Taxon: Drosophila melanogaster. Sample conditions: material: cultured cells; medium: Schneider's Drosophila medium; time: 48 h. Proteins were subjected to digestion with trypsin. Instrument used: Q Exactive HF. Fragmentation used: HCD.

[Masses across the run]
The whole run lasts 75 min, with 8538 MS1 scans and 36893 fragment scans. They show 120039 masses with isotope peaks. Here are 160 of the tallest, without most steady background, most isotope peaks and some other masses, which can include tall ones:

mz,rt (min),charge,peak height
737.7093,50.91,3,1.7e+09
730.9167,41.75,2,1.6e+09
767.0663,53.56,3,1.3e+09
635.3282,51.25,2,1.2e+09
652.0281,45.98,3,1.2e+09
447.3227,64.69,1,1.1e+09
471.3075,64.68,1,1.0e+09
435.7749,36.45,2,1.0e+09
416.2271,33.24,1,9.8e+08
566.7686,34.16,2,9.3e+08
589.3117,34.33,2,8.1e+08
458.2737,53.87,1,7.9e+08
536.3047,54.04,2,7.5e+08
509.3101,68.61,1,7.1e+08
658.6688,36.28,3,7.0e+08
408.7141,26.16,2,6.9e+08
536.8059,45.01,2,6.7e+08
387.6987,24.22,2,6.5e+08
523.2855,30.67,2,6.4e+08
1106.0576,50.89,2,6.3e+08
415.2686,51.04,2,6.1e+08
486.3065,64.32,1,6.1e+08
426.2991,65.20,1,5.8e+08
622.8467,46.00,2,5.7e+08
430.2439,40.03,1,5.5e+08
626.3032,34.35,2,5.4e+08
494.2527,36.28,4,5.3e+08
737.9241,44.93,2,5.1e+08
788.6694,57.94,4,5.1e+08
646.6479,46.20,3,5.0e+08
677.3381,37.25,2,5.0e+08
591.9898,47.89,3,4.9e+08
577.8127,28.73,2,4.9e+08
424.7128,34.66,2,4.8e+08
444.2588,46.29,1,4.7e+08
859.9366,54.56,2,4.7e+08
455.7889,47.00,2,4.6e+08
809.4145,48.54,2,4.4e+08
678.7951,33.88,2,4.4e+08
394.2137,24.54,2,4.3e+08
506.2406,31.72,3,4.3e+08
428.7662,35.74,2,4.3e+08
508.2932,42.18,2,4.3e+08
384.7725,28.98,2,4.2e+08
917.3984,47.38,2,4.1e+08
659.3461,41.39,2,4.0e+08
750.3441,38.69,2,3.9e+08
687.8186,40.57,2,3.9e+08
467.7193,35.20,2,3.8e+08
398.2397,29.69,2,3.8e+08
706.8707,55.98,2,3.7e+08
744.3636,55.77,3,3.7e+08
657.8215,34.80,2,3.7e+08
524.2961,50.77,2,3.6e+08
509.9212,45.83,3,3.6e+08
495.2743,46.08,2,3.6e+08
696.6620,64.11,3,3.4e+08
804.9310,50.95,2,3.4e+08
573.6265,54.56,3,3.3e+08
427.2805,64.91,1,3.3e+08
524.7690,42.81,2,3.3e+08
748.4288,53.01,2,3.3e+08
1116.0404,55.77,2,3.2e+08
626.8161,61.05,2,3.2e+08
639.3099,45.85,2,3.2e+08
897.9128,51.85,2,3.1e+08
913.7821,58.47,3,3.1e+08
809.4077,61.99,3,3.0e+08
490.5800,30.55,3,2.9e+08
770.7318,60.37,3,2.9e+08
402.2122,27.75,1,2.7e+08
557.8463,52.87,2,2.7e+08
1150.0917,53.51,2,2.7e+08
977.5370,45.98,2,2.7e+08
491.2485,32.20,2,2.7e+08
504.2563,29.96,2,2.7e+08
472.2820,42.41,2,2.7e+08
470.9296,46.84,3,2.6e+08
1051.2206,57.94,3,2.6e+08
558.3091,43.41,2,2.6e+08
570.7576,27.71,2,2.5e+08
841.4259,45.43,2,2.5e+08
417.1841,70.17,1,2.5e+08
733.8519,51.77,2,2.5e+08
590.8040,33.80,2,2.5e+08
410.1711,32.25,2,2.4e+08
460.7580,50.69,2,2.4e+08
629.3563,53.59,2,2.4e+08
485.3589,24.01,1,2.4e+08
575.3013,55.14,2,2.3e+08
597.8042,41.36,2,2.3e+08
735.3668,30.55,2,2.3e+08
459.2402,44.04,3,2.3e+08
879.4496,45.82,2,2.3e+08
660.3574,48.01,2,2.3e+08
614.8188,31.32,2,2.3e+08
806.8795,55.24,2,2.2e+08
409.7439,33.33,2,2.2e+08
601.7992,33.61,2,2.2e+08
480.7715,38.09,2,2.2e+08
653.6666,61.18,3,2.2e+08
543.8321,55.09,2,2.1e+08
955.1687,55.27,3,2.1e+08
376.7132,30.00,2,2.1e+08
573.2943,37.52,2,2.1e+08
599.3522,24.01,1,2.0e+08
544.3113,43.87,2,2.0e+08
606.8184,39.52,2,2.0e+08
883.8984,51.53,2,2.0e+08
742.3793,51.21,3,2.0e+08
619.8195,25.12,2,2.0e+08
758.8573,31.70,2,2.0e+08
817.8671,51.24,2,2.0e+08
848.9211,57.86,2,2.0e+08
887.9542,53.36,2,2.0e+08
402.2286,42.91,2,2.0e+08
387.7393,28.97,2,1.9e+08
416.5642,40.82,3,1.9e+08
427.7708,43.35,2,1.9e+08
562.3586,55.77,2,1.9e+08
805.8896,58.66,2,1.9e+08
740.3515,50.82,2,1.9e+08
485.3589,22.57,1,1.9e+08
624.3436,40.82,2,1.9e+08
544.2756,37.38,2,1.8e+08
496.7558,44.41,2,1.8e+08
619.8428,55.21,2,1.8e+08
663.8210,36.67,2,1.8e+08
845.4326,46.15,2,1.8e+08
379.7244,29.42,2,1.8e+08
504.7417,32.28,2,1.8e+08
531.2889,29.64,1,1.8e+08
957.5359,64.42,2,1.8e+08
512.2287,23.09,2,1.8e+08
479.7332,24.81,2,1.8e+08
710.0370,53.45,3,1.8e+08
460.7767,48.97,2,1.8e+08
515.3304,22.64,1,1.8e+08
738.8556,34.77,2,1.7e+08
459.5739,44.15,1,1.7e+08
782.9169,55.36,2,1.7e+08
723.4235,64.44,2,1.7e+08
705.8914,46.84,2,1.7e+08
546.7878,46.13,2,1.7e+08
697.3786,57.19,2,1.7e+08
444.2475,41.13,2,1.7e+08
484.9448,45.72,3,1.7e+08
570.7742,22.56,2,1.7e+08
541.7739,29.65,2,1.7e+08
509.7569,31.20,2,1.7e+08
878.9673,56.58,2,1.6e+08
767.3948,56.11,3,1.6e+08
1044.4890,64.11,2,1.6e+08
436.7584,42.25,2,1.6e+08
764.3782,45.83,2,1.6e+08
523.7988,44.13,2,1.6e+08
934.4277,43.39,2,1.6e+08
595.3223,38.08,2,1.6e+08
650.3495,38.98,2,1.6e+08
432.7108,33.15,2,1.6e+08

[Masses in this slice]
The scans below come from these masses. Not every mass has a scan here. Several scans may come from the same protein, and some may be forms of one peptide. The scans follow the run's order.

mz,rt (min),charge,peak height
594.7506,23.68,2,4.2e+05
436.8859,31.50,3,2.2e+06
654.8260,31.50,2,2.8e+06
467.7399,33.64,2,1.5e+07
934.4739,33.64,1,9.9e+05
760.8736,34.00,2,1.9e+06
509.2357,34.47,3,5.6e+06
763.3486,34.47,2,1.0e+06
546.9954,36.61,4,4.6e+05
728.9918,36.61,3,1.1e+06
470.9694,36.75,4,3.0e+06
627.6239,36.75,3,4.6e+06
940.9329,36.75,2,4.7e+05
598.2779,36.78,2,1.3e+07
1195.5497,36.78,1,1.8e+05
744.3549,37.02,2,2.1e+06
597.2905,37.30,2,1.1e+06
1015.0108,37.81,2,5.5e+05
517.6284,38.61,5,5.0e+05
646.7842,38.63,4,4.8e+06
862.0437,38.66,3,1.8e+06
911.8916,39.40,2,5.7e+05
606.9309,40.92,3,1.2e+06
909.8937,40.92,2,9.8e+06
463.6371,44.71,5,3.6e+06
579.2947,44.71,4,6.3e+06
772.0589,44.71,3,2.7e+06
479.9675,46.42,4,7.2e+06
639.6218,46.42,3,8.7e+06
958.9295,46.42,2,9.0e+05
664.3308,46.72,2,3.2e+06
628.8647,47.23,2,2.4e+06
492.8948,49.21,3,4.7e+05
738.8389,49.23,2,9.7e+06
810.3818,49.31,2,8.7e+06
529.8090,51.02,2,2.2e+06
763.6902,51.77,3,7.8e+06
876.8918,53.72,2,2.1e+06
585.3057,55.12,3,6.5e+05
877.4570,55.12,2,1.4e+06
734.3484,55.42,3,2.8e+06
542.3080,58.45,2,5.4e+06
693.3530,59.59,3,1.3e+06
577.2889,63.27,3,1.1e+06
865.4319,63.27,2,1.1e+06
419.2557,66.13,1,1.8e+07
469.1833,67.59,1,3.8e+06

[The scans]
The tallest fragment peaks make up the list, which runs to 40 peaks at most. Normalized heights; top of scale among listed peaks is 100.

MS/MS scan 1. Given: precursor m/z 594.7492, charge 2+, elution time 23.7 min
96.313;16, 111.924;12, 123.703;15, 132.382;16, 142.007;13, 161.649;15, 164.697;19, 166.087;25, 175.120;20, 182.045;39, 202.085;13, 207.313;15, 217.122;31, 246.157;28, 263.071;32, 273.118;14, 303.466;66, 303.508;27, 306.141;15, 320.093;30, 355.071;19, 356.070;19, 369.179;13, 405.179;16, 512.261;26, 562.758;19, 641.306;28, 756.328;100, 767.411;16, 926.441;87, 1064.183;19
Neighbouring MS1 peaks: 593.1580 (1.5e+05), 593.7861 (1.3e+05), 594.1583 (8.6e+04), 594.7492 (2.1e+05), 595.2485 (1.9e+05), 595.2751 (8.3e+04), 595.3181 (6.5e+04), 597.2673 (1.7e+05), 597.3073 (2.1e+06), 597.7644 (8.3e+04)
Annotated peaks: y1+ at 175.120; y2+ at 246.157; y4+ at 512.261; y5+ at 641.306; y6+ at 756.328; y8+ at 926.441; b2+ at 263.071; b3+ at 320.093; b4-CH4SO+ at 369.179; parent-CH4SO++ at 562.758
Putative peptide: DM[Oxidation]GIDEHEAR
Posterior probability: 99%
Other possibilities: none

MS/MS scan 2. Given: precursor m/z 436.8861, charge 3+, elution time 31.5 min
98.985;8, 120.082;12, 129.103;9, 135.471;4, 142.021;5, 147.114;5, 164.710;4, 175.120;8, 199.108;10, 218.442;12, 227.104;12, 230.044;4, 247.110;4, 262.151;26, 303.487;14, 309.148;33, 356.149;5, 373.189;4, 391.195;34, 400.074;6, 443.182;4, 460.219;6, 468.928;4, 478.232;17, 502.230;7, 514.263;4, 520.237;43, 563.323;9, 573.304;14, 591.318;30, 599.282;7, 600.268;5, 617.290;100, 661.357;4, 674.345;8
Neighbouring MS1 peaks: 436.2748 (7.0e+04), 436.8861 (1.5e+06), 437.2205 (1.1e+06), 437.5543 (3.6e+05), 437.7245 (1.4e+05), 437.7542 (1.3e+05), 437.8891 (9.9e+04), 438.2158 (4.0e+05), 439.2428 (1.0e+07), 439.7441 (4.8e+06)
Annotated peaks: y1+ at 175.120; y2+ at 262.151; y4+ at 520.237; y5+ at 617.290; y5++ at 309.148; b3+ at 391.195; b4+ at 478.232; b5+ at 591.318; y4-H2O+ at 502.230; y5-H2O+ at 599.282; y5-NH3+ at 600.268; b3-H2O+ at 373.189; b4-H2O+ at 460.219; b5-H2O+ at 573.304; b6-H2O+ at 674.345; a5+ at 563.323; TP internal at 199.108; PE internal at 227.104; PEE internal at 356.149; immonium F at 120.082
Putative peptide: KFDSLTPEESR
Posterior probability: 99%
Other possibilities: none

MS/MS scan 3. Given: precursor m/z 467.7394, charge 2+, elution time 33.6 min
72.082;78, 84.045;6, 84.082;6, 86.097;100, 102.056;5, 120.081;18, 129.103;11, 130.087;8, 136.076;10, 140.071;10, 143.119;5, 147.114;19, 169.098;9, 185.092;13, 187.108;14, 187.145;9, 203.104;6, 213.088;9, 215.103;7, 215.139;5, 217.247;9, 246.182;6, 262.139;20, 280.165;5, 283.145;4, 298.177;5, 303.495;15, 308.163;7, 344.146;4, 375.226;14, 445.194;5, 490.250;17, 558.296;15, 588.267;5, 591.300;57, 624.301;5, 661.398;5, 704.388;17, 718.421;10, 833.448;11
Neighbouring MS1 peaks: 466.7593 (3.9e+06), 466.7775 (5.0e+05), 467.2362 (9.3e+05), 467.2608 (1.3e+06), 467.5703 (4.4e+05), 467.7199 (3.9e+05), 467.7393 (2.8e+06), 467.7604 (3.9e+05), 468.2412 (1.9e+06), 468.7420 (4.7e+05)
Annotated peaks: y1+ at 147.114; y2+ at 262.139; y3+ at 375.226; y4+ at 490.250; y5+ at 591.300; y6+ at 704.388; y1-H2O+ at 129.103; y1-NH3+ at 130.087; b2-H2O+ at 213.088; a1+ at 102.056; a2+ at 203.104; TI-CO internal at 187.145; TI internal at 215.139; DLD internal at 344.146; TDLD internal at 445.194; immonium E-H2O at 84.045; immonium K-NH3 at 84.082; immonium L/I at 86.097
Putative peptide: ETITDLDK
Posterior probability: 99%
Other possibilities: none

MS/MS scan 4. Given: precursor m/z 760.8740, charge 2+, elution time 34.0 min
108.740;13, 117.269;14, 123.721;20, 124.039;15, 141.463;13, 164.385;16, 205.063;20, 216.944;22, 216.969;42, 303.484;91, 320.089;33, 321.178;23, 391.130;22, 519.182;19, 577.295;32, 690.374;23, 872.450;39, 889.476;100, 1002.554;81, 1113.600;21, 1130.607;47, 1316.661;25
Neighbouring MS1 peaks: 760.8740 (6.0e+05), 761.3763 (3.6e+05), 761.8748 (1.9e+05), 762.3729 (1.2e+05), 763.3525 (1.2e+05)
Annotated peaks: y3+ at 321.178; y5+ at 577.295; y6+ at 690.374; y8+ at 889.476; y9+ at 1002.554; y10+ at 1130.607; y12+ at 1316.661; b2+ at 205.063; b3+ at 320.089; b4+ at 391.130; b5+ at 519.182; y8-NH3+ at 872.450; y10-NH3+ at 1113.600
Putative peptide: GM[Oxidation]DAQIQALQQSSK
Posterior probability: 99%
Other possibilities: none

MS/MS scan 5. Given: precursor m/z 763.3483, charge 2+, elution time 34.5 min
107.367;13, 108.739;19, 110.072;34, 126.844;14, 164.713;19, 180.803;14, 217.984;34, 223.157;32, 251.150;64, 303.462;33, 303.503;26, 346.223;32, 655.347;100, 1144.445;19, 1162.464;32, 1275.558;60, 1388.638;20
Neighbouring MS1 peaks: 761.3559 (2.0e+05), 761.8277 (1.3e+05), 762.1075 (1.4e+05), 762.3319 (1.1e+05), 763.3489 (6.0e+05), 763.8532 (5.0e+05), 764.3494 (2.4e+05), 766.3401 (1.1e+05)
Annotated peaks: y10+ at 1162.464; y11+ at 1275.558; y12+ at 1388.638; b2+ at 251.150; y10-H2O+ at 1144.445; b3-H2O+ at 346.223; a2+ at 223.157; immonium H at 110.072
Putative peptide: HLLFEADADHDDK
Posterior probability: 90%
Other possibilities: none

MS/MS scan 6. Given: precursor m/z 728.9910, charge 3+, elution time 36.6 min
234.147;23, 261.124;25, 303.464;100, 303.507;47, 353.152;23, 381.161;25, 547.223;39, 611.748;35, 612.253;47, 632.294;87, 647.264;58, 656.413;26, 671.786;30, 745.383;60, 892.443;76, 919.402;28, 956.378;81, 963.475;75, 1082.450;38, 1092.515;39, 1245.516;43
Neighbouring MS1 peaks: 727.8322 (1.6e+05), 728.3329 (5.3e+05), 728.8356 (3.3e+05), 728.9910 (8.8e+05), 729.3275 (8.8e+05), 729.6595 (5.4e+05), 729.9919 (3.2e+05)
Annotated peaks: y2+ at 234.147; y6+ at 632.294; y7+ at 745.383; y8+ at 892.443; y9+ at 963.475; y10+ at 1092.515; b9+ at 956.378; b10++ at 547.223; b11++ at 611.748; b12++ at 647.264; b11++ isotope at 612.253
Putative peptide: GGEHNAQFDHEAFLGPDESK
Posterior probability: 90%
Other possibilities: none

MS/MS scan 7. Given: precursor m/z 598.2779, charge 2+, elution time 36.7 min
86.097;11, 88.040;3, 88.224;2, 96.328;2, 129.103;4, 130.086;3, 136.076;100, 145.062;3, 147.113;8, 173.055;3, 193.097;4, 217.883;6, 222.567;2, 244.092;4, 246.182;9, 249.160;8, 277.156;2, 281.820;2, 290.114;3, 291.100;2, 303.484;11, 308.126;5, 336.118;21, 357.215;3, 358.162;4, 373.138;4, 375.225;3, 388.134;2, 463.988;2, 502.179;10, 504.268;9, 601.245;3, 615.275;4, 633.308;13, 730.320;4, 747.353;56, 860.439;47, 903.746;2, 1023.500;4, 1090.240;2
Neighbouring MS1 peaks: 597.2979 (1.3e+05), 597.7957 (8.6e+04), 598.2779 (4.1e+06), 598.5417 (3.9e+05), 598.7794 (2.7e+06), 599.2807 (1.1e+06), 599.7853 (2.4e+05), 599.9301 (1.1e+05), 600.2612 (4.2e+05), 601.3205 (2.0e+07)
Annotated peaks: y1+ at 147.113; y2+ at 246.182; y3+ at 375.225; y4+ at 504.268; y5+ at 633.308; y6+ at 747.353; y7+ at 860.439; y8+ at 1023.500; b2+ at 173.055; b3+ at 336.118; y1-H2O+ at 129.103; y1-NH3+ at 130.086; y3-H2O+ at 357.215; y6-NH3+ at 730.320; a1+ at 88.040; a2+ at 145.062; a3+ at 308.126; NE internal at 244.092; YL-CO internal at 249.160; YL internal at 277.156; EEV internal at 358.162; NEE internal at 373.138; EEE internal at 388.134; NEEE internal at 502.179; immonium L/I at 86.097; immonium Y at 136.076
Putative peptide: DGYLNEEEVK
Posterior probability: 99%
Other possibilities: none

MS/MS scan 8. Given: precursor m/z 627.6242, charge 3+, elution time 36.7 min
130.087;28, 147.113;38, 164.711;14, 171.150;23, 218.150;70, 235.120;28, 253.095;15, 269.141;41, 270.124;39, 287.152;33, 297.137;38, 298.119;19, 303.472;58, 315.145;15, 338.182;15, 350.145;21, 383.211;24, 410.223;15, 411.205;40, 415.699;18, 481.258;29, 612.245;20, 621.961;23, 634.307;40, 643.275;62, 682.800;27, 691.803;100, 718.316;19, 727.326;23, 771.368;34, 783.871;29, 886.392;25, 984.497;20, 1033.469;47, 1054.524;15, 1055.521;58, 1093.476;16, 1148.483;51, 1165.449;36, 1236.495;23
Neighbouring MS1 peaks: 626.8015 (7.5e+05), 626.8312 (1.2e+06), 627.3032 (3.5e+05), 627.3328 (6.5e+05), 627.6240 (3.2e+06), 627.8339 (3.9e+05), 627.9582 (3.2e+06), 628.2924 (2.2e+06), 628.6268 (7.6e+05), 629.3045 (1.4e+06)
Annotated peaks: y1+ at 147.113; y2+ at 218.150; y6+ at 634.307; y7+ at 771.368; y8+ at 886.392; y9+ at 1033.469; y10+ at 1148.483; y11++ at 643.275; y12++ at 691.803; y13++ at 727.326; y14++ at 783.871; b2+ at 315.145; y1-NH3+ at 130.087; y12-H2O++ at 682.800; y13-H2O++ at 718.316; b2-H2O+ at 297.137; b2-NH3+ at 298.119; b3-H2O+ at 410.223; b3-NH3+ at 411.205; b4-H2O+ at 481.258; b7-H2O++ at 415.699; b9-NH3+ at 1093.476; a2+ at 287.152; PH internal at 235.120; HD internal at 253.095; PHD internal at 350.145; PHDFD internal at 612.245
Putative peptide: QWIAPHDFDHSEAEAK
Posterior probability: 99%
Other possibilities: none

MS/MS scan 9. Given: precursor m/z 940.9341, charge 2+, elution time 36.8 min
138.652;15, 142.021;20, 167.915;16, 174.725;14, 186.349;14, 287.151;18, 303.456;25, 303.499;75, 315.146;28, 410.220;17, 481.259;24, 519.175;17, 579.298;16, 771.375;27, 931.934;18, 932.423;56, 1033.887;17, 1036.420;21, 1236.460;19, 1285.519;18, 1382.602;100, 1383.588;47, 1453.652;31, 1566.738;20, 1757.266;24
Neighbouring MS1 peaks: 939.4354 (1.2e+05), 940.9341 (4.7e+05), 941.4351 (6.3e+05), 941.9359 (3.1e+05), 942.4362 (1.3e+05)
Annotated peaks: y7+ at 771.375; y11+ at 1285.519; y12+ at 1382.602; y13+ at 1453.652; y14+ at 1566.738; b2+ at 315.146; b3-H2O+ at 410.220; b4-H2O+ at 481.259; b5-NH3+ at 579.298; a2+ at 287.151; parent-H2O++ at 931.934; parent-NH3++ at 932.423
Putative peptide: QWIAPHDFDHSEAEAK
Posterior probability: 90%
Other possibilities: none

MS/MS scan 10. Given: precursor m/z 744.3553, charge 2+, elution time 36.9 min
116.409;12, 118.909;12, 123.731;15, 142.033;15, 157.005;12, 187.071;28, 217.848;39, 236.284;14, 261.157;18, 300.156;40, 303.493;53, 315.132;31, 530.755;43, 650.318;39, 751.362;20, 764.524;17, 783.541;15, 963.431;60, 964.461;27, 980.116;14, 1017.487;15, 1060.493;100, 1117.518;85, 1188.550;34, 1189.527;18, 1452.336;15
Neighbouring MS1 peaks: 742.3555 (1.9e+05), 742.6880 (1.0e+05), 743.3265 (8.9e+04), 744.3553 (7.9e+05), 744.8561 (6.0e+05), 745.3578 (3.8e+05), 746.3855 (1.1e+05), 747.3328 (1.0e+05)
Annotated peaks: y3+ at 261.157; y6+ at 650.318; y7+ at 751.362; y9+ at 963.431; y10+ at 1060.493; y10++ at 530.755; y11+ at 1117.518; y12+ at 1188.550; b2+ at 187.071; b3+ at 300.156
Putative peptide: GEIAGPPDTPYEGGK
Posterior probability: 99%
Other possibilities: none

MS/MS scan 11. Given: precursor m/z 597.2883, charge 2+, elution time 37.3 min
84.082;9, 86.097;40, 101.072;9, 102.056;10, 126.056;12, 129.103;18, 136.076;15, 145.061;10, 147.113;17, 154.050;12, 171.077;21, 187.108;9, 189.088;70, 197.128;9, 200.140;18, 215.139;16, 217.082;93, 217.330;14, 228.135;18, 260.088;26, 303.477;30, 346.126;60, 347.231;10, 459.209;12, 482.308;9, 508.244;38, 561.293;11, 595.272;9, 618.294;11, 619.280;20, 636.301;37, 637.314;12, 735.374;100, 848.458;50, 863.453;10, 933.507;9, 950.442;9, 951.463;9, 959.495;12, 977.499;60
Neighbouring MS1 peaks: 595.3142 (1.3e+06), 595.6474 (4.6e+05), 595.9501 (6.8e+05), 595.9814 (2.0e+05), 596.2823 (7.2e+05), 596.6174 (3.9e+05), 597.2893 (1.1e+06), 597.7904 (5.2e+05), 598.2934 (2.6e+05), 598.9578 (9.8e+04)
Annotated peaks: y1+ at 147.113; y3+ at 347.231; y4+ at 508.244; y5+ at 636.301; y6+ at 735.374; y7+ at 848.458; y8+ at 977.499; b2+ at 217.082; b3+ at 346.126; b4+ at 459.209; y1-H2O+ at 129.103; y5-H2O+ at 618.294; y5-NH3+ at 619.280; y8-H2O+ at 959.495; a2+ at 189.088; VQ-CO internal at 200.140; VQ internal at 228.135; immonium K-NH3 at 84.082; immonium L/I at 86.097; immonium Q at 101.072; immonium E at 102.056
Putative peptide: SEEIVQC[+58.0055]SIK
Posterior probability: 90%
Other possibilities: none

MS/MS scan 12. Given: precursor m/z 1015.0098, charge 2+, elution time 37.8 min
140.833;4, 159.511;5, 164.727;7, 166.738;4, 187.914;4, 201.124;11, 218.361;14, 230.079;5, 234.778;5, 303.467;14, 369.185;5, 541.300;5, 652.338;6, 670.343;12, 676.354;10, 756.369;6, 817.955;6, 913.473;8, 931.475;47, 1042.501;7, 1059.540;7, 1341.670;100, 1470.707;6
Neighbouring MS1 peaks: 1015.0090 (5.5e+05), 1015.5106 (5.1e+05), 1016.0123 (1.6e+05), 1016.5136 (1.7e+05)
Annotated peaks: y6+ at 676.354; y9+ at 931.475; y10+ at 1059.540; y13+ at 1341.670; y14+ at 1470.707; b2+ at 201.124; y9-H2O+ at 913.473; y10-NH3+ at 1042.501; b6-H2O+ at 541.300; b7-H2O+ at 670.343
Putative peptide: TVLGSTEPGQQPSAAETVEK
Posterior probability: 90%
Other possibilities: none

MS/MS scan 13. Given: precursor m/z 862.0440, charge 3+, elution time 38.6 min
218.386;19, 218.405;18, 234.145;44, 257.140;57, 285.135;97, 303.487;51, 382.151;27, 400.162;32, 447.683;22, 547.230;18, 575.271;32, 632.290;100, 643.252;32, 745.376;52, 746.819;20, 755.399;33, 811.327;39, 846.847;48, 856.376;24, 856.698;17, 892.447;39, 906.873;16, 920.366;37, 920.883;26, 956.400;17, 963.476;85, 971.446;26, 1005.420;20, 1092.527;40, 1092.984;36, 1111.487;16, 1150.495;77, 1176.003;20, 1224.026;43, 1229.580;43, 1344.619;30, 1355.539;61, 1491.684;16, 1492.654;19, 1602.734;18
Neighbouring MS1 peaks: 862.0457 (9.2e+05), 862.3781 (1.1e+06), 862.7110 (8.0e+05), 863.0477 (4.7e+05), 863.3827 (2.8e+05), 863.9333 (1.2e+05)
Relative to scan 6, the neutral mass is about 399.16 Da heavier. The peaks in common include scan 6's y2+, y6+, y7+, y8+, y9+ and y10+. Moved by the same mass, divided by the ion's charge: that scan's b9+ to 1355.539 (b12+ here), b11++ to 811.327 (b14++ here), b12++ to 846.847 (b15++ here).
Annotated peaks: y2+ at 234.145; y5+ at 575.271; y6+ at 632.290; y7+ at 745.376; y8+ at 892.447; y9+ at 963.476; y10+ at 1092.527; y11+ at 1229.580; y12+ at 1344.619; y13+ at 1491.684; y17++ at 971.446; y20++ at 1092.984; y21++ at 1150.495; y22++ at 1224.026; b2+ at 285.135; b3+ at 400.162; b6+ at 643.252; b8++ at 447.683; b10++ at 547.230; b12+ at 1355.539; b14++ at 811.327; b15++ at 846.847; b16++ at 920.366; b18++ at 1005.420; b20++ at 1111.487; b21++ at 1176.003; y14-NH3+ at 1602.734; b3-H2O+ at 382.151; a2+ at 257.140; parent-NH3+++ at 856.376
Putative peptide: HFDGGEHNAQFDHEAFLGPDESK
Posterior probability: 99%
Other possibilities: none

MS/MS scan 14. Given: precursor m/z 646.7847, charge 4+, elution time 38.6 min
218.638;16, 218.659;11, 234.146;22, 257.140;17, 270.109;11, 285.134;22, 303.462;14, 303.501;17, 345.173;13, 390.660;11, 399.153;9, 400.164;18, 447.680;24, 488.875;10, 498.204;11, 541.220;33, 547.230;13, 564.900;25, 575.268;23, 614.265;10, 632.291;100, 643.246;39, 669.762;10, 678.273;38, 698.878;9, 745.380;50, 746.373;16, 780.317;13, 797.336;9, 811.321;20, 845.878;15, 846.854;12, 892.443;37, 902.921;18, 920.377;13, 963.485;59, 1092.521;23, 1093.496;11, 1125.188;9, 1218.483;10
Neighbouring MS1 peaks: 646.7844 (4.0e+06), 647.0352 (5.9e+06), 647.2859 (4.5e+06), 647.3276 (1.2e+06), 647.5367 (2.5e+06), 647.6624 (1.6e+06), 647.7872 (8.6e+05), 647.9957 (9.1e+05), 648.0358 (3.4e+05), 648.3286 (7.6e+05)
The same neutral mass as scan 13, in a different charge state and at about the same time. The peaks in common include scan 13's b16++, y2+, y5+, y6+, y7+, y8+, y9+ and y10+.
Annotated peaks: y2+ at 234.146; y5+ at 575.268; y6+ at 632.291; y7+ at 745.380; y8+ at 892.443; y9+ at 963.485; y10+ at 1092.521; y15++ at 845.878; y16++ at 902.921; b2+ at 285.134; b3+ at 400.164; b6+ at 643.246; b7+ at 780.317; b7++ at 390.660; b8++ at 447.680; b10++ at 547.230; b12++ at 678.273; b13+++ at 498.204; b14++ at 811.321; b14+++ at 541.220; b15++ at 846.854; b15+++ at 564.900; b16++ at 920.377; y3-H2O+ at 345.173; b12-NH3++ at 669.762; a2+ at 257.140; GPD internal at 270.109; GPDE internal at 399.153
Putative peptide: HFDGGEHNAQFDHEAFLGPDESK
Posterior probability: 99%
Other possibilities: none

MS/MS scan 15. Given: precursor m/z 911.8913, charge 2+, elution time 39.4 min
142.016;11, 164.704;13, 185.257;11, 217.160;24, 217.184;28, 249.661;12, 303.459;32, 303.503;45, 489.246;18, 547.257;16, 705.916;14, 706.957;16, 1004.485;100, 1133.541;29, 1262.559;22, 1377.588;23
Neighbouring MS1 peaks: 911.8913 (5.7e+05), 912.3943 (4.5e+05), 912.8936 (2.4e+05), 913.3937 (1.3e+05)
Annotated peaks: y4+ at 489.246; y8+ at 1004.485; y9+ at 1133.541; y10+ at 1262.559; y11+ at 1377.588
Putative peptide: STGAEDEEPEW[Trp->Kynurenin]VANER
Posterior probability: 35%
Other possibilities: other (prob. 65%)

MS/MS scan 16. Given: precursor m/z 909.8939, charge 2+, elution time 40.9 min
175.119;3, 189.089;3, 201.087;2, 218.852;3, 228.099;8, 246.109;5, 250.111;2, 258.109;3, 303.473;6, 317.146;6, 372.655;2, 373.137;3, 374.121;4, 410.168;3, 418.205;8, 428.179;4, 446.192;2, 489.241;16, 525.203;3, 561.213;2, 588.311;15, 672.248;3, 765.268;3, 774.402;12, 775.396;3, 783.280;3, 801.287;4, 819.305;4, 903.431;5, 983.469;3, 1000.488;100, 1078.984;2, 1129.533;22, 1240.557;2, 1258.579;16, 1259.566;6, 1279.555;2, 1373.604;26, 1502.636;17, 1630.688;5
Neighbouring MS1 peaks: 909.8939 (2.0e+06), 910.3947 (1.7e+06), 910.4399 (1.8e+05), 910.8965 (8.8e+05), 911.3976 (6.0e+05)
Annotated peaks: y1+ at 175.119; y3+ at 418.205; y4+ at 489.241; y5+ at 588.311; y6+ at 774.402; y7+ at 903.431; y8+ at 1000.488; y9+ at 1129.533; y10+ at 1258.579; y11+ at 1373.604; y12+ at 1502.636; y14+ at 1630.688; b2+ at 189.089; b3+ at 246.109; b4+ at 317.146; b5+ at 446.192; b6+ at 561.213; b8+ at 819.305; y8-NH3+ at 983.469; y10-H2O+ at 1240.557; b3-H2O+ at 228.099; b5-H2O+ at 428.179; b7-H2O+ at 672.248; b8-H2O+ at 801.287; AE internal at 201.087; GAE internal at 258.109; GAED internal at 373.137; EDE internal at 374.121
Putative peptide: STGAEDEEPEWVANER
Posterior probability: 99%
Other possibilities: none

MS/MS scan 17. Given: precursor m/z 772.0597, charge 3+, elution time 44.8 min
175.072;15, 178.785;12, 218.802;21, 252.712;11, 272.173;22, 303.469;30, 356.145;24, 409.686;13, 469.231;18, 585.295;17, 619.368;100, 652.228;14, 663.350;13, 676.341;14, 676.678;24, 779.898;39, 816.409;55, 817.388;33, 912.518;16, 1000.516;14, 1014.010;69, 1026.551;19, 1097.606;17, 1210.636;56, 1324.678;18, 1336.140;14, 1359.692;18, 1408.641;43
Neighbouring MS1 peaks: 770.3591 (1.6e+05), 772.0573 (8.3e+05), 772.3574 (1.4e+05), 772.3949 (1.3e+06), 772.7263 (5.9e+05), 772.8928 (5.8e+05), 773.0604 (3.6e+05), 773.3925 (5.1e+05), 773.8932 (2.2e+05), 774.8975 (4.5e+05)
Annotated peaks: y2+ at 272.173; y5+ at 619.368; y10+ at 1210.636; y11+ at 1324.678; y13++ at 779.898; y17++ at 1014.010; y17+++ at 676.341; b2+ at 175.072; PEE internal at 356.145; IPEE internal at 469.231; y17+++ isotope at 676.678
Putative peptide: SSIPEELPHNPLEHDPLHPR
Posterior probability: 90%
Other possibilities: none

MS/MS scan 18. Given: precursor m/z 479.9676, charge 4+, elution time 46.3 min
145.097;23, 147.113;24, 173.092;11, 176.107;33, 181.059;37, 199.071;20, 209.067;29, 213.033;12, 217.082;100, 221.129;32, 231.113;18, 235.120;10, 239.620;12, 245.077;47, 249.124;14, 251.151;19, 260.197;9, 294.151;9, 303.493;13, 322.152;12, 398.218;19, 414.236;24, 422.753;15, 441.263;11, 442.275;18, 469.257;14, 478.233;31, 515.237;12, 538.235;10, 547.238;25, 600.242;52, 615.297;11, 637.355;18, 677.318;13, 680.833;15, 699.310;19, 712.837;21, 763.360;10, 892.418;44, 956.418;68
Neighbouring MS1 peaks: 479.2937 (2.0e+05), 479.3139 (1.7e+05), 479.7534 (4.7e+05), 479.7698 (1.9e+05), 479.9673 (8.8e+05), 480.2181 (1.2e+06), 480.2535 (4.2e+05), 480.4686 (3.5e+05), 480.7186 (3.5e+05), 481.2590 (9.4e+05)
Annotated peaks: y1+ at 147.113; y2+ at 294.151; y4+ at 478.233; y4++ at 239.620; y5+ at 615.297; y8+ at 956.418; y9++ at 547.238; y11++ at 677.318; y12++ at 712.837; y13++ at 763.360; b2+ at 245.077; y4-CH4SO+ at 414.236; y9-H2O++ at 538.235; y12-CH4SO++ at 680.833; y15-H2O++ at 892.418; a2+ at 217.082; TA-CO internal at 145.097; TA internal at 173.092; FT-CO internal at 221.129; FT-H2O internal at 231.113; HP internal at 235.120; FT internal at 249.124; LH internal at 251.151; HPS internal at 322.152; FLH internal at 398.218; AFLH internal at 469.257
Putative peptide: DEFTAFLHPEDHPSM[Oxidation]K
Posterior probability: 99%
Other possibilities: none

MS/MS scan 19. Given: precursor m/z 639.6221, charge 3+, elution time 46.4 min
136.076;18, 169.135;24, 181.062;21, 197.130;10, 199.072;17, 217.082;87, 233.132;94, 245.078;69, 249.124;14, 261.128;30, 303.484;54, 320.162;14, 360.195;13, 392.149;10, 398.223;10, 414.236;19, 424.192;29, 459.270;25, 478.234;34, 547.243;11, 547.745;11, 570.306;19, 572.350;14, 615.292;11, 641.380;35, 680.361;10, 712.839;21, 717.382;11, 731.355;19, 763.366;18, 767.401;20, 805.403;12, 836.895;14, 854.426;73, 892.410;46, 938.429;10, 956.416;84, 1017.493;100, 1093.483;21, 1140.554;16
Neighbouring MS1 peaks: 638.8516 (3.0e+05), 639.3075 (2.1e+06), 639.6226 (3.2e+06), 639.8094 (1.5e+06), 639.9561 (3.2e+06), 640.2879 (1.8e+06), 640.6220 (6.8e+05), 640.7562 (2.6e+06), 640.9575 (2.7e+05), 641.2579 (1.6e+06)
The same neutral mass as scan 18, in a different charge state and at about the same time. The peaks in common include scan 18's b2+, y4+, y5+, y8+, y9++, y12++ and y13++.
Annotated peaks: y4+ at 478.234; y5+ at 615.292; y8+ at 956.416; y9+ at 1093.483; y9++ at 547.243; y12++ at 712.839; y13++ at 763.366; y14++ at 836.895; b2+ at 245.078; b3+ at 392.149; y4-CH4SO+ at 414.236; y15-H2O++ at 892.410; a2+ at 217.082; FTA internal at 320.162; FLH internal at 398.223; y9++ isotope at 547.745
Putative peptide: DEFTAFLHPEDHPSM[Oxidation]K
Posterior probability: 90%
Other possibilities: none
Looks chimeric with: M[Oxidation]LYSSSFDALK, 2+, precursor 639.31. Ions: b2+ at 261.128; b3+ at 424.192; y6+ at 680.361; y7+ at 767.401; y8+ at 854.426; y9+ at 1017.493

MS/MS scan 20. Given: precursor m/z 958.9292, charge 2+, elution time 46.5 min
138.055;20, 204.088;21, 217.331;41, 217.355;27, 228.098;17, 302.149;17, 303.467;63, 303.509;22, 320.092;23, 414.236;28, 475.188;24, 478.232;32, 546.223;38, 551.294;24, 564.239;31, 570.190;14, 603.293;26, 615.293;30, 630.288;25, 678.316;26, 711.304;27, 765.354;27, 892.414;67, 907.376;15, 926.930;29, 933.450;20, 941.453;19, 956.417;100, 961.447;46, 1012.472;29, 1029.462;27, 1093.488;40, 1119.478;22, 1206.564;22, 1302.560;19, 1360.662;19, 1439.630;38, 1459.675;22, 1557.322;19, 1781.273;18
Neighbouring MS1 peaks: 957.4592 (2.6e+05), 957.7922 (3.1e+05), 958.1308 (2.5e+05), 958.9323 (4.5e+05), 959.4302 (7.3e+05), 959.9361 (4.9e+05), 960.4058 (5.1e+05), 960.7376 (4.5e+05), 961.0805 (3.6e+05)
The same neutral mass as scan 19, in a different charge state and at about the same time. Recurring here: scan 19's y4+, y5+, y8+ and y9+.
Annotated peaks: y4+ at 478.232; y5+ at 615.293; y8+ at 956.417; y9+ at 1093.488; y10+ at 1206.564; b5+ at 564.239; b6+ at 711.304; b8+ at 961.447; b11+ at 1302.560; b12+ at 1439.630; y4-CH4SO+ at 414.236; y5-CH4SO+ at 551.294; y15-H2O++ at 892.414; b4-H2O+ at 475.188; b5-H2O+ at 546.223; a8+ at 933.450; parent-CH4SO++ at 926.930
Putative peptide: DEFTAFLHPEDHPSM[Oxidation]K
Posterior probability: 90%
Other possibilities: none

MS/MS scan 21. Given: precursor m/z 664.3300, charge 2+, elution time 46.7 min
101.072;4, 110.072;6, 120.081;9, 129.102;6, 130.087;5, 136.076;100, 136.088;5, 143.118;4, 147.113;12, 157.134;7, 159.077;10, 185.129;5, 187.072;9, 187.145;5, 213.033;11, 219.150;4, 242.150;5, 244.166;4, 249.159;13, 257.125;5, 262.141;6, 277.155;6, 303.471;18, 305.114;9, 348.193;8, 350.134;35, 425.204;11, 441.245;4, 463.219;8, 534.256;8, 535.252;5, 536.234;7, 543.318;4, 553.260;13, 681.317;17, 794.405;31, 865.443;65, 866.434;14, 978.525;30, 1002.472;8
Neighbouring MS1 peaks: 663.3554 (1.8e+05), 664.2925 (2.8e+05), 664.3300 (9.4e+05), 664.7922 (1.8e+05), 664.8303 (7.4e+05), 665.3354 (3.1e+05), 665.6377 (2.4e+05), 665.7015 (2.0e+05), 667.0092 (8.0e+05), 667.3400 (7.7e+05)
Annotated peaks: y1+ at 147.113; y2+ at 262.141; y3+ at 425.204; y4+ at 553.260; y5+ at 681.317; y6+ at 794.405; y7+ at 865.443; y8+ at 978.525; b2+ at 187.072; b3+ at 350.134; b4+ at 463.219; b5+ at 534.256; y1-H2O+ at 129.102; y1-NH3+ at 130.087; y4-H2O+ at 535.252; y4-NH3+ at 536.234; a2+ at 159.077; LA-CO internal at 157.134; LA internal at 185.129; IQ internal at 242.150; YL-CO internal at 249.159; QQ internal at 257.125; YL internal at 277.155; AYL internal at 348.193; AIQQ internal at 441.245; immonium Q at 101.072; immonium Y at 136.076
Putative peptide: DAYLAIQQYDK
Posterior probability: 99%
Other possibilities: none

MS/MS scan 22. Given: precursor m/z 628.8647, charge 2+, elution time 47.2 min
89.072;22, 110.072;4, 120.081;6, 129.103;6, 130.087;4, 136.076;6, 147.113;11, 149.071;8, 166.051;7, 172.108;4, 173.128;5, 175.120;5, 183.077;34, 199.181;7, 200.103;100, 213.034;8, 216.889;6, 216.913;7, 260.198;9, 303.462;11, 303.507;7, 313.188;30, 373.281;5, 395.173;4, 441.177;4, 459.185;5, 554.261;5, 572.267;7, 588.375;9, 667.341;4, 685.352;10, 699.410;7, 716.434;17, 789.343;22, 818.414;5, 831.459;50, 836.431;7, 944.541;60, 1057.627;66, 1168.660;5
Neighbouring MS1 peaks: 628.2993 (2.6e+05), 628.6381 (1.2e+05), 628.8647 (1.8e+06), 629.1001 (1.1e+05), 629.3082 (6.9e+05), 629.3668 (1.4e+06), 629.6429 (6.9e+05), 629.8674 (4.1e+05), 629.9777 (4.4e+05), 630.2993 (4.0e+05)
Annotated peaks: y1+ at 147.113; y2+ at 260.198; y3+ at 373.281; y5+ at 588.375; y6+ at 716.434; y7+ at 831.459; y8+ at 944.541; y9+ at 1057.627; b2+ at 200.103; b3+ at 313.188; y1-H2O+ at 129.103; y1-NH3+ at 130.087; y6-NH3+ at 699.410; y10-NH3+ at 1168.660; b2-NH3+ at 183.077; a2+ at 172.108; DQNT internal at 459.185
Putative peptide: AQLLDQNTLLK
Posterior probability: 99%
Other possibilities: none

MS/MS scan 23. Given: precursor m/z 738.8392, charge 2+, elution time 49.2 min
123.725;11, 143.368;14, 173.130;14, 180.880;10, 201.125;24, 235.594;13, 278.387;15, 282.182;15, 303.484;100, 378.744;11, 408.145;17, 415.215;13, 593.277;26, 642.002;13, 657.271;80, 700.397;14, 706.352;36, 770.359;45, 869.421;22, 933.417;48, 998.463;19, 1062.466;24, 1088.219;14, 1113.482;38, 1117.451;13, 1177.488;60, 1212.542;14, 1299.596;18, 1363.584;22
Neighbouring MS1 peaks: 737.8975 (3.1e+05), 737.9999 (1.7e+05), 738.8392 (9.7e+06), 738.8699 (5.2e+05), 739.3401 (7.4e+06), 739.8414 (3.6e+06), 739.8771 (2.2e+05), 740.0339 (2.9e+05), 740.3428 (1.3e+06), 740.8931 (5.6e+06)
Annotated peaks: y5+ at 657.271; y6+ at 770.359; y7+ at 933.417; y8+ at 1062.466; y9+ at 1177.488; y11+ at 1363.584; b2+ at 201.125; b4+ at 415.215; y6-CH4SO+ at 706.352; y7-CH4SO+ at 869.421; y8-CH4SO+ at 998.463; y11-CH4SO+ at 1299.596; b3-H2O+ at 282.182; a2+ at 173.130; DEY internal at 408.145
Putative peptide: ISVDEYIGDM[Oxidation]YR
Posterior probability: 99%
Other possibilities: none

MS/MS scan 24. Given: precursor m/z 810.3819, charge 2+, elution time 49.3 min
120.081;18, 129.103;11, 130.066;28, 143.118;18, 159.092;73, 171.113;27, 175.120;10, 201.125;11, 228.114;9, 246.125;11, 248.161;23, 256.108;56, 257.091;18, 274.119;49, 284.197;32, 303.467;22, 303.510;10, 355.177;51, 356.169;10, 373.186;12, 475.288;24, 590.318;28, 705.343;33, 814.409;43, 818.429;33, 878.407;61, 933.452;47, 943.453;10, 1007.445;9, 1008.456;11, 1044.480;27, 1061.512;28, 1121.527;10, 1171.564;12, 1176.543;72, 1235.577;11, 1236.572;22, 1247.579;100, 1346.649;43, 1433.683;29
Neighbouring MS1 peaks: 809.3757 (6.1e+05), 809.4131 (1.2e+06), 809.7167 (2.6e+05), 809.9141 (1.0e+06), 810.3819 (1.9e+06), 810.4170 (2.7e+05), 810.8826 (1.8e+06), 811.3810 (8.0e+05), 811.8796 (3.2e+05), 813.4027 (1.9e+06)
Annotated peaks: y2+ at 248.161; y4+ at 475.288; y5+ at 590.318; y6+ at 705.343; y7+ at 818.429; y8+ at 933.452; y9+ at 1061.512; y10+ at 1176.543; y11+ at 1247.579; y12+ at 1346.649; y13+ at 1433.683; b2+ at 274.119; b3+ at 373.186; y1-H2O+ at 129.103; y9-NH3+ at 1044.480; b2-H2O+ at 256.108; b3-H2O+ at 355.177; a2+ at 246.125; VA-CO internal at 143.118; VA internal at 171.113; immonium W at 159.092
Putative peptide: WSVADQDLDDNLTK
Posterior probability: 99%
Other possibilities: none

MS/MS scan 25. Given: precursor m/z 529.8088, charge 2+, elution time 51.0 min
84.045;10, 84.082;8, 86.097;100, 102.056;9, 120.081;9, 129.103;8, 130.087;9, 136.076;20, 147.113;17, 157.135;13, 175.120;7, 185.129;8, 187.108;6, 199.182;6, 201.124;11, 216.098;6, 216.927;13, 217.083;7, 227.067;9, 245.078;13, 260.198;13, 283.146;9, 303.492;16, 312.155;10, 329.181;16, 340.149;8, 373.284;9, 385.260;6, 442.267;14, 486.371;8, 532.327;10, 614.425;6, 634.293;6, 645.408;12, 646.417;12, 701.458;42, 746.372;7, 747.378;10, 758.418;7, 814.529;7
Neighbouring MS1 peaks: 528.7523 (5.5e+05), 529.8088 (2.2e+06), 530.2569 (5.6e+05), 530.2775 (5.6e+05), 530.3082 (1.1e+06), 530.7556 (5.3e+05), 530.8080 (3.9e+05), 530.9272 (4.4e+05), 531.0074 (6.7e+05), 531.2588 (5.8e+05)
Annotated peaks: y1+ at 147.113; y2+ at 260.198; y3+ at 373.284; y4+ at 486.371; y5+ at 614.425; y6+ at 701.458; b2+ at 245.078; y1-H2O+ at 129.103; y1-NH3+ at 130.087; b2-H2O+ at 227.067; b3-H2O+ at 340.149; a1+ at 102.056; a2+ at 217.083; IS internal at 201.124; SQ internal at 216.098; ISQ internal at 329.181; ISQL internal at 442.267; immonium E-H2O at 84.045; immonium K-NH3 at 84.082; immonium L/I at 86.097
Putative peptide: EDISQLIIK
Posterior probability: 99%
Other possibilities: none

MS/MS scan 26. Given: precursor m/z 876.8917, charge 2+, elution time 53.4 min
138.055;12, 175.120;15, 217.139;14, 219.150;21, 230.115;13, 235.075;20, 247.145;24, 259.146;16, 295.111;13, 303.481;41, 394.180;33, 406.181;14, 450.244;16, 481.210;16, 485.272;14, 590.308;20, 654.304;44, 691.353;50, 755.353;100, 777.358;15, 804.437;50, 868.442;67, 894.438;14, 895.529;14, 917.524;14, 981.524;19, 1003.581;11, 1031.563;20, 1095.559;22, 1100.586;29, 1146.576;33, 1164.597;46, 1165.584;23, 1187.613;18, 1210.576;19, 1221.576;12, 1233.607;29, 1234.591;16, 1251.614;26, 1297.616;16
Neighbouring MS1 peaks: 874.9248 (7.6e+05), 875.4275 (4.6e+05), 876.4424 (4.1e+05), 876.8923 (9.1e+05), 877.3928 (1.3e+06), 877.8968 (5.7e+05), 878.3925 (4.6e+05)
Annotated peaks: nothing assigned
Putative peptide: none found

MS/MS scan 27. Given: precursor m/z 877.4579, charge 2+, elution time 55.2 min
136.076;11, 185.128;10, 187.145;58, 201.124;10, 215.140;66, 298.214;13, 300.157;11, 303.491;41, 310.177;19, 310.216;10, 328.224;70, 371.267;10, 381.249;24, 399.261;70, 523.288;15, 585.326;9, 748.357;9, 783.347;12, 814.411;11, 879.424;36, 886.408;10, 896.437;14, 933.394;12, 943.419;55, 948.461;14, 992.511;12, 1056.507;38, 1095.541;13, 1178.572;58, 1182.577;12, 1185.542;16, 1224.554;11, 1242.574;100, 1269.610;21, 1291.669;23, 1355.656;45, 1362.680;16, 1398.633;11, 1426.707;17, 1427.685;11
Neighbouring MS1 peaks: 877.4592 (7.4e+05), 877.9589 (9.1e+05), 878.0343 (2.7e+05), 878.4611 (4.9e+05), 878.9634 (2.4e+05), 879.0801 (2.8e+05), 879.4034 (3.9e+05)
Annotated peaks: y2+ at 310.177; y4+ at 523.288; y7+ at 886.408; y8+ at 943.419; y9+ at 1056.507; y10+ at 1185.542; y11+ at 1242.574; y12+ at 1355.656; y13+ at 1426.707; b2+ at 215.140; b3+ at 328.224; b4+ at 399.261; y8-CH4SO+ at 879.424; y9-CH4SO+ at 992.511; y11-CH4SO+ at 1178.572; y11-H2O+ at 1224.554; b3-H2O+ at 310.216; b4-H2O+ at 381.249; a2+ at 187.145; a4+ at 371.267; LA internal at 185.128; ILA internal at 298.214; IGE internal at 300.157; immonium Y at 136.076
Putative peptide: TILAIGELGTM[Oxidation]DNVYK
Posterior probability: 99%
Other possibilities: none

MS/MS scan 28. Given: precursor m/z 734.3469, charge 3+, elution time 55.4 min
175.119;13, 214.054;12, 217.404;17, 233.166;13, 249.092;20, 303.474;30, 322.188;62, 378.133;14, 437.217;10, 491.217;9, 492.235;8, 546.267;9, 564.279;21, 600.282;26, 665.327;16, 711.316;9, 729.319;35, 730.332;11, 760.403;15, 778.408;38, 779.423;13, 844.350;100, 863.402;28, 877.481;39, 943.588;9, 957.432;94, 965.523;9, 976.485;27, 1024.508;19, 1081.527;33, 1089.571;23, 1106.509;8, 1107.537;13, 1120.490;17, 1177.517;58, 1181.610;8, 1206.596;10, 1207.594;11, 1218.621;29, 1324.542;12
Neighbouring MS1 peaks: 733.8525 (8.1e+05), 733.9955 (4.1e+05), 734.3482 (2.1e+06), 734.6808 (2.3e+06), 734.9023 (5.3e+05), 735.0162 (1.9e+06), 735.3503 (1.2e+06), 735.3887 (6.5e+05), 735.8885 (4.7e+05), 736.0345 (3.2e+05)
Annotated peaks: y1+ at 175.119; y2+ at 322.188; y3+ at 437.217; y4+ at 600.282; y5+ at 729.319; y6+ at 844.350; y7+ at 957.432; y8+ at 1120.490; y9+ at 1177.517; y10+ at 1324.542; b5+ at 564.279; b6+ at 665.327; b7+ at 778.408; b8+ at 877.481; b9+ at 1024.508; b10+ at 1081.527; y5-H2O+ at 711.316; b5-H2O+ at 546.267; b7-H2O+ at 760.403
Putative peptide: TPEHVTLVM[Oxidation]GYLDEYDFR
Posterior probability: 99%
Other possibilities: none

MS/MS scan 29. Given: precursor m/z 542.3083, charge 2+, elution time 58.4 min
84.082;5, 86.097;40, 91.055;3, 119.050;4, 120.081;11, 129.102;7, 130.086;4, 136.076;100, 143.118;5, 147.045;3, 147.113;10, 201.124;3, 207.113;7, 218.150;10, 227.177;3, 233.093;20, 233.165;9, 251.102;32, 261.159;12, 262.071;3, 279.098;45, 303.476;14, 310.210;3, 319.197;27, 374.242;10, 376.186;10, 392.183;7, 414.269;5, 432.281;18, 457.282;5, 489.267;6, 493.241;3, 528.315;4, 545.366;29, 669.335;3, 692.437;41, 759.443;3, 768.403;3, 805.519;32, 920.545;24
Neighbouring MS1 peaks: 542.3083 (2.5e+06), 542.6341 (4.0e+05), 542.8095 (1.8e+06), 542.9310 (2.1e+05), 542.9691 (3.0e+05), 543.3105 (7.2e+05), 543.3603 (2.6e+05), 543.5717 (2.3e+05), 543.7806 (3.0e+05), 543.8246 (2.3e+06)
Annotated peaks: y1+ at 147.113; y2+ at 218.150; y3+ at 319.197; y4+ at 432.281; y5+ at 545.366; y6+ at 692.437; y7+ at 805.519; y8+ at 920.545; b2+ at 279.098; b3+ at 392.183; y1-H2O+ at 129.102; y1-NH3+ at 130.086; y2-NH3+ at 201.124; y4-H2O+ at 414.269; a2+ at 251.102; LL internal at 227.177; LF-CO internal at 233.165; LF internal at 261.159; LFL internal at 374.242; DLF internal at 376.186; DLFL internal at 489.267; immonium K-NH3 at 84.082; immonium L/I at 86.097; immonium F at 120.081; immonium Y at 136.076
Putative peptide: YDLFLLTAK
Posterior probability: 99%
Other possibilities: none

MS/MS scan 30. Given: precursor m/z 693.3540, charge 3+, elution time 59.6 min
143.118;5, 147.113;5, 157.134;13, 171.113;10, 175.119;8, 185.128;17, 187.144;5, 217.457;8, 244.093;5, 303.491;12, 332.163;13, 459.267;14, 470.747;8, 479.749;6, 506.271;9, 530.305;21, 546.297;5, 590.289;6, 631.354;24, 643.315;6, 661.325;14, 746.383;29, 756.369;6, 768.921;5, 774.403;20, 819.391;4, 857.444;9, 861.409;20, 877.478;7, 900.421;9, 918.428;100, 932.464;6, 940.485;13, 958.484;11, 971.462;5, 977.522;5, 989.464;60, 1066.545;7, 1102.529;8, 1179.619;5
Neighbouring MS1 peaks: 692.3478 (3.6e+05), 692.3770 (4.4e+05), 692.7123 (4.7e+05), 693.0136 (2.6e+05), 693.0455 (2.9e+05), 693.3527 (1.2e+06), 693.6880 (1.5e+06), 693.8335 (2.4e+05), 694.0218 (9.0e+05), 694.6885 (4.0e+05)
Annotated peaks: y1+ at 175.119; y4+ at 459.267; y5+ at 530.305; y6+ at 631.354; y7+ at 746.383; y8+ at 861.409; y9+ at 918.428; y10+ at 989.464; b2+ at 185.128; b3+ at 332.163; b5+ at 546.297; b6+ at 661.325; b7+ at 774.403; y9-H2O+ at 900.421; y10-H2O+ at 971.462; b6-H2O+ at 643.315; b8-H2O+ at 857.444; b9-H2O+ at 958.484; a2+ at 157.134; AGD internal at 244.093
Putative peptide: ALM[Oxidation]LTDLTTLAGDDTAANVR
Posterior probability: 99%
Other possibilities: none

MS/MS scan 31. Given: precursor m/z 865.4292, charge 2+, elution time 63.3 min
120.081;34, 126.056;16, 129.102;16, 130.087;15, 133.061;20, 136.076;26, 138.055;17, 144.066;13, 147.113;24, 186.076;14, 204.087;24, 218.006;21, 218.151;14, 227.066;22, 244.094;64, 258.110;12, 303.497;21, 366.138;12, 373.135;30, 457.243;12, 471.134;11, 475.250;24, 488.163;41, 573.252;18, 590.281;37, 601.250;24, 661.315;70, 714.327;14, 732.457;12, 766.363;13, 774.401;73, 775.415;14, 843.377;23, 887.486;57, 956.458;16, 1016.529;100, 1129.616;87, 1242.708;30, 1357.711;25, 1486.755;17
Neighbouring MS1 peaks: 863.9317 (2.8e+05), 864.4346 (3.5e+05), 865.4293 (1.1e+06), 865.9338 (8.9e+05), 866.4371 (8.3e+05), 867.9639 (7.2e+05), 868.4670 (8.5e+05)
Annotated peaks: y1+ at 147.113; y2+ at 218.151; y4+ at 475.250; y5+ at 590.281; y6+ at 661.315; y7+ at 774.401; y8+ at 887.486; y9+ at 1016.529; y10+ at 1129.616; y11+ at 1242.708; y12+ at 1357.711; y13+ at 1486.755; b2+ at 244.094; b3+ at 373.135; b4+ at 488.163; b5+ at 601.250; b6+ at 714.327; b7+ at 843.377; b8+ at 956.458; y1-H2O+ at 129.102; y1-NH3+ at 130.087; y4-H2O+ at 457.243; y5-NH3+ at 573.252; b2-NH3+ at 227.066; b4-NH3+ at 471.134; QE internal at 258.110
Putative peptide: DQEDLLELLADQEAK
Posterior probability: 99%
Other possibilities: none

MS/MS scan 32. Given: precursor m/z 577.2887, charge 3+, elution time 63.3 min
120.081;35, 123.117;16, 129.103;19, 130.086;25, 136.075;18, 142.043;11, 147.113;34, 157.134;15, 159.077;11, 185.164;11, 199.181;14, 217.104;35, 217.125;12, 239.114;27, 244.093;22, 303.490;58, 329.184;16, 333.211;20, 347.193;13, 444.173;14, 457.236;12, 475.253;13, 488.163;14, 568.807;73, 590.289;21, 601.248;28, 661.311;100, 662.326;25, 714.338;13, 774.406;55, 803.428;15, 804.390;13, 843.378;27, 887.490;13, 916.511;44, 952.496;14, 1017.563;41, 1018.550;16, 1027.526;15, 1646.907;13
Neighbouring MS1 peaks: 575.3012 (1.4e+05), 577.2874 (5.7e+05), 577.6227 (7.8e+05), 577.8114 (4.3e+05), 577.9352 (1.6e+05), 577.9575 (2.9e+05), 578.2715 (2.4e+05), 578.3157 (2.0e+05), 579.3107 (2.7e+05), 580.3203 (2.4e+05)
The same neutral mass as scan 31, at another charge and at about the same time. The peaks in common include scan 31's b6+, b7+, y1+, y4+, y5+, y6+, y7+ and y8+.
Annotated peaks: y1+ at 147.113; y3+ at 347.193; y4+ at 475.253; y5+ at 590.289; y6+ at 661.311; y7+ at 774.406; y8+ at 887.490; b2+ at 244.093; b4+ at 488.163; b5+ at 601.248; b6+ at 714.338; b7+ at 843.378; y1-H2O+ at 129.103; y1-NH3+ at 130.086; y3-H2O+ at 329.184; y4-H2O+ at 457.236; ADQE internal at 444.173
Putative peptide: DQEDLLELLADQEAK
Posterior probability: 99%
Other possibilities: none

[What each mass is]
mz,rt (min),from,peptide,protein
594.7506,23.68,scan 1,DM[Oxidation]GIDEHEAR,Ubc4
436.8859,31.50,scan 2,KFDSLTPEESR,scf
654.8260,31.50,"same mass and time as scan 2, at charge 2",KFDSLTPEESR,scf
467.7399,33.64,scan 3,ETITDLDK,scf
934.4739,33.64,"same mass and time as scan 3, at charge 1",ETITDLDK,scf
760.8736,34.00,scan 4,GM[Oxidation]DAQIQALQQSSK,p115
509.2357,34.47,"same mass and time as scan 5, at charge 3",HLLFEADADHDDK,scf
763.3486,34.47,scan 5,HLLFEADADHDDK,scf
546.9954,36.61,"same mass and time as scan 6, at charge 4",GGEHNAQFDHEAFLGPDESK,scf
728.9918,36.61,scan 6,GGEHNAQFDHEAFLGPDESK,scf
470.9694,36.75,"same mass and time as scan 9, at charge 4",QWIAPHDFDHSEAEAK,scf
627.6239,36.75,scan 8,QWIAPHDFDHSEAEAK,scf
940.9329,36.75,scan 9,QWIAPHDFDHSEAEAK,scf
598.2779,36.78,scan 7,DGYLNEEEVK,scf
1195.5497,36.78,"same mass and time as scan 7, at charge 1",DGYLNEEEVK,scf
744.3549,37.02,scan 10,GEIAGPPDTPYEGGK,Ubc4
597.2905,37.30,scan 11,SEEIVQC[+58.0055]SIK,Ubc4
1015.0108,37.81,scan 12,TVLGSTEPGQQPSAAETVEK,p115
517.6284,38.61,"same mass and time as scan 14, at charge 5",HFDGGEHNAQFDHEAFLGPDESK,scf
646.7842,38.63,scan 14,HFDGGEHNAQFDHEAFLGPDESK,scf
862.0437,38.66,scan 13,HFDGGEHNAQFDHEAFLGPDESK,scf
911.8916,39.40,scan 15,STGAEDEEPEW[Trp->Kynurenin]VANER (only a guess),"scf, if the peptide is right"
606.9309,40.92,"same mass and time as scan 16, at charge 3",STGAEDEEPEWVANER,scf
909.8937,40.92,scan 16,STGAEDEEPEWVANER,scf
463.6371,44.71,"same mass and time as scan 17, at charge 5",SSIPEELPHNPLEHDPLHPR,scf
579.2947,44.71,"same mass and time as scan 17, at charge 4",SSIPEELPHNPLEHDPLHPR,scf
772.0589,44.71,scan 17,SSIPEELPHNPLEHDPLHPR,scf
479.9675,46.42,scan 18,DEFTAFLHPEDHPSM[Oxidation]K,scf
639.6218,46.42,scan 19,DEFTAFLHPEDHPSM[Oxidation]K,scf
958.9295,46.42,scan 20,DEFTAFLHPEDHPSM[Oxidation]K,scf
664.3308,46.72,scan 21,DAYLAIQQYDK,Dera
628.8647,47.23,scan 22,AQLLDQNTLLK,p115
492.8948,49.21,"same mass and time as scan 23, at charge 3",ISVDEYIGDM[Oxidation]YR,scf
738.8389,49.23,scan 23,ISVDEYIGDM[Oxidation]YR,scf
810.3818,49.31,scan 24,WSVADQDLDDNLTK,scf
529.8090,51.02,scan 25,EDISQLIIK,p115
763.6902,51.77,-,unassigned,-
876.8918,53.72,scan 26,unassigned,-
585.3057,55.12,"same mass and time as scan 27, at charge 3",TILAIGELGTM[Oxidation]DNVYK,Dera
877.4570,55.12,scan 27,TILAIGELGTM[Oxidation]DNVYK,Dera
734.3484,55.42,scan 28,TPEHVTLVM[Oxidation]GYLDEYDFR,p115
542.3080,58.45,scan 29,YDLFLLTAK,Ubc4
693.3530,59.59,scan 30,ALM[Oxidation]LTDLTTLAGDDTAANVR,Dera
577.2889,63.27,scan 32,DQEDLLELLADQEAK,p115
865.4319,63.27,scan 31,DQEDLLELLADQEAK,p115
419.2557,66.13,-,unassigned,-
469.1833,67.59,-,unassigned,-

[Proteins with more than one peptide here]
- Scans 1, 10, 11 and 29: 4 peptides of Ubiquitin-conjugating enzyme E2-22 kDa (Ubc4, P52486). These scans cover residues 19-28, 41-55, 138-146 and 171-180 of its 199 residues.
- Scans 2, 3, 5, 6, 7, 8, 9, 13, 14, 16, 17, 18, 19, 20, 23 and 24: 12 peptides of Reticulocalbin-3 (scf, Q9W0H8). These scans cover residues 25-78, 173-202, 208-215, 221-248 and 260-298 of its 329 residues. Scan 15 may belong here too.
- Scans 4, 12, 22, 25, 28, 31 and 32: 6 peptides of General vesicular transport factor p115 (p115, Q9W3N6). These scans cover residues 10-29, 123-140, 568-576, 666-679, 700-710 and 784-798 of its 836 residues.
- Scans 21, 27 and 30: 3 peptides of deoxyribose-phosphate aldolase (Dera, Q7K209). These scans cover residues 56-75, 116-126 and 200-215 of its 347 residues.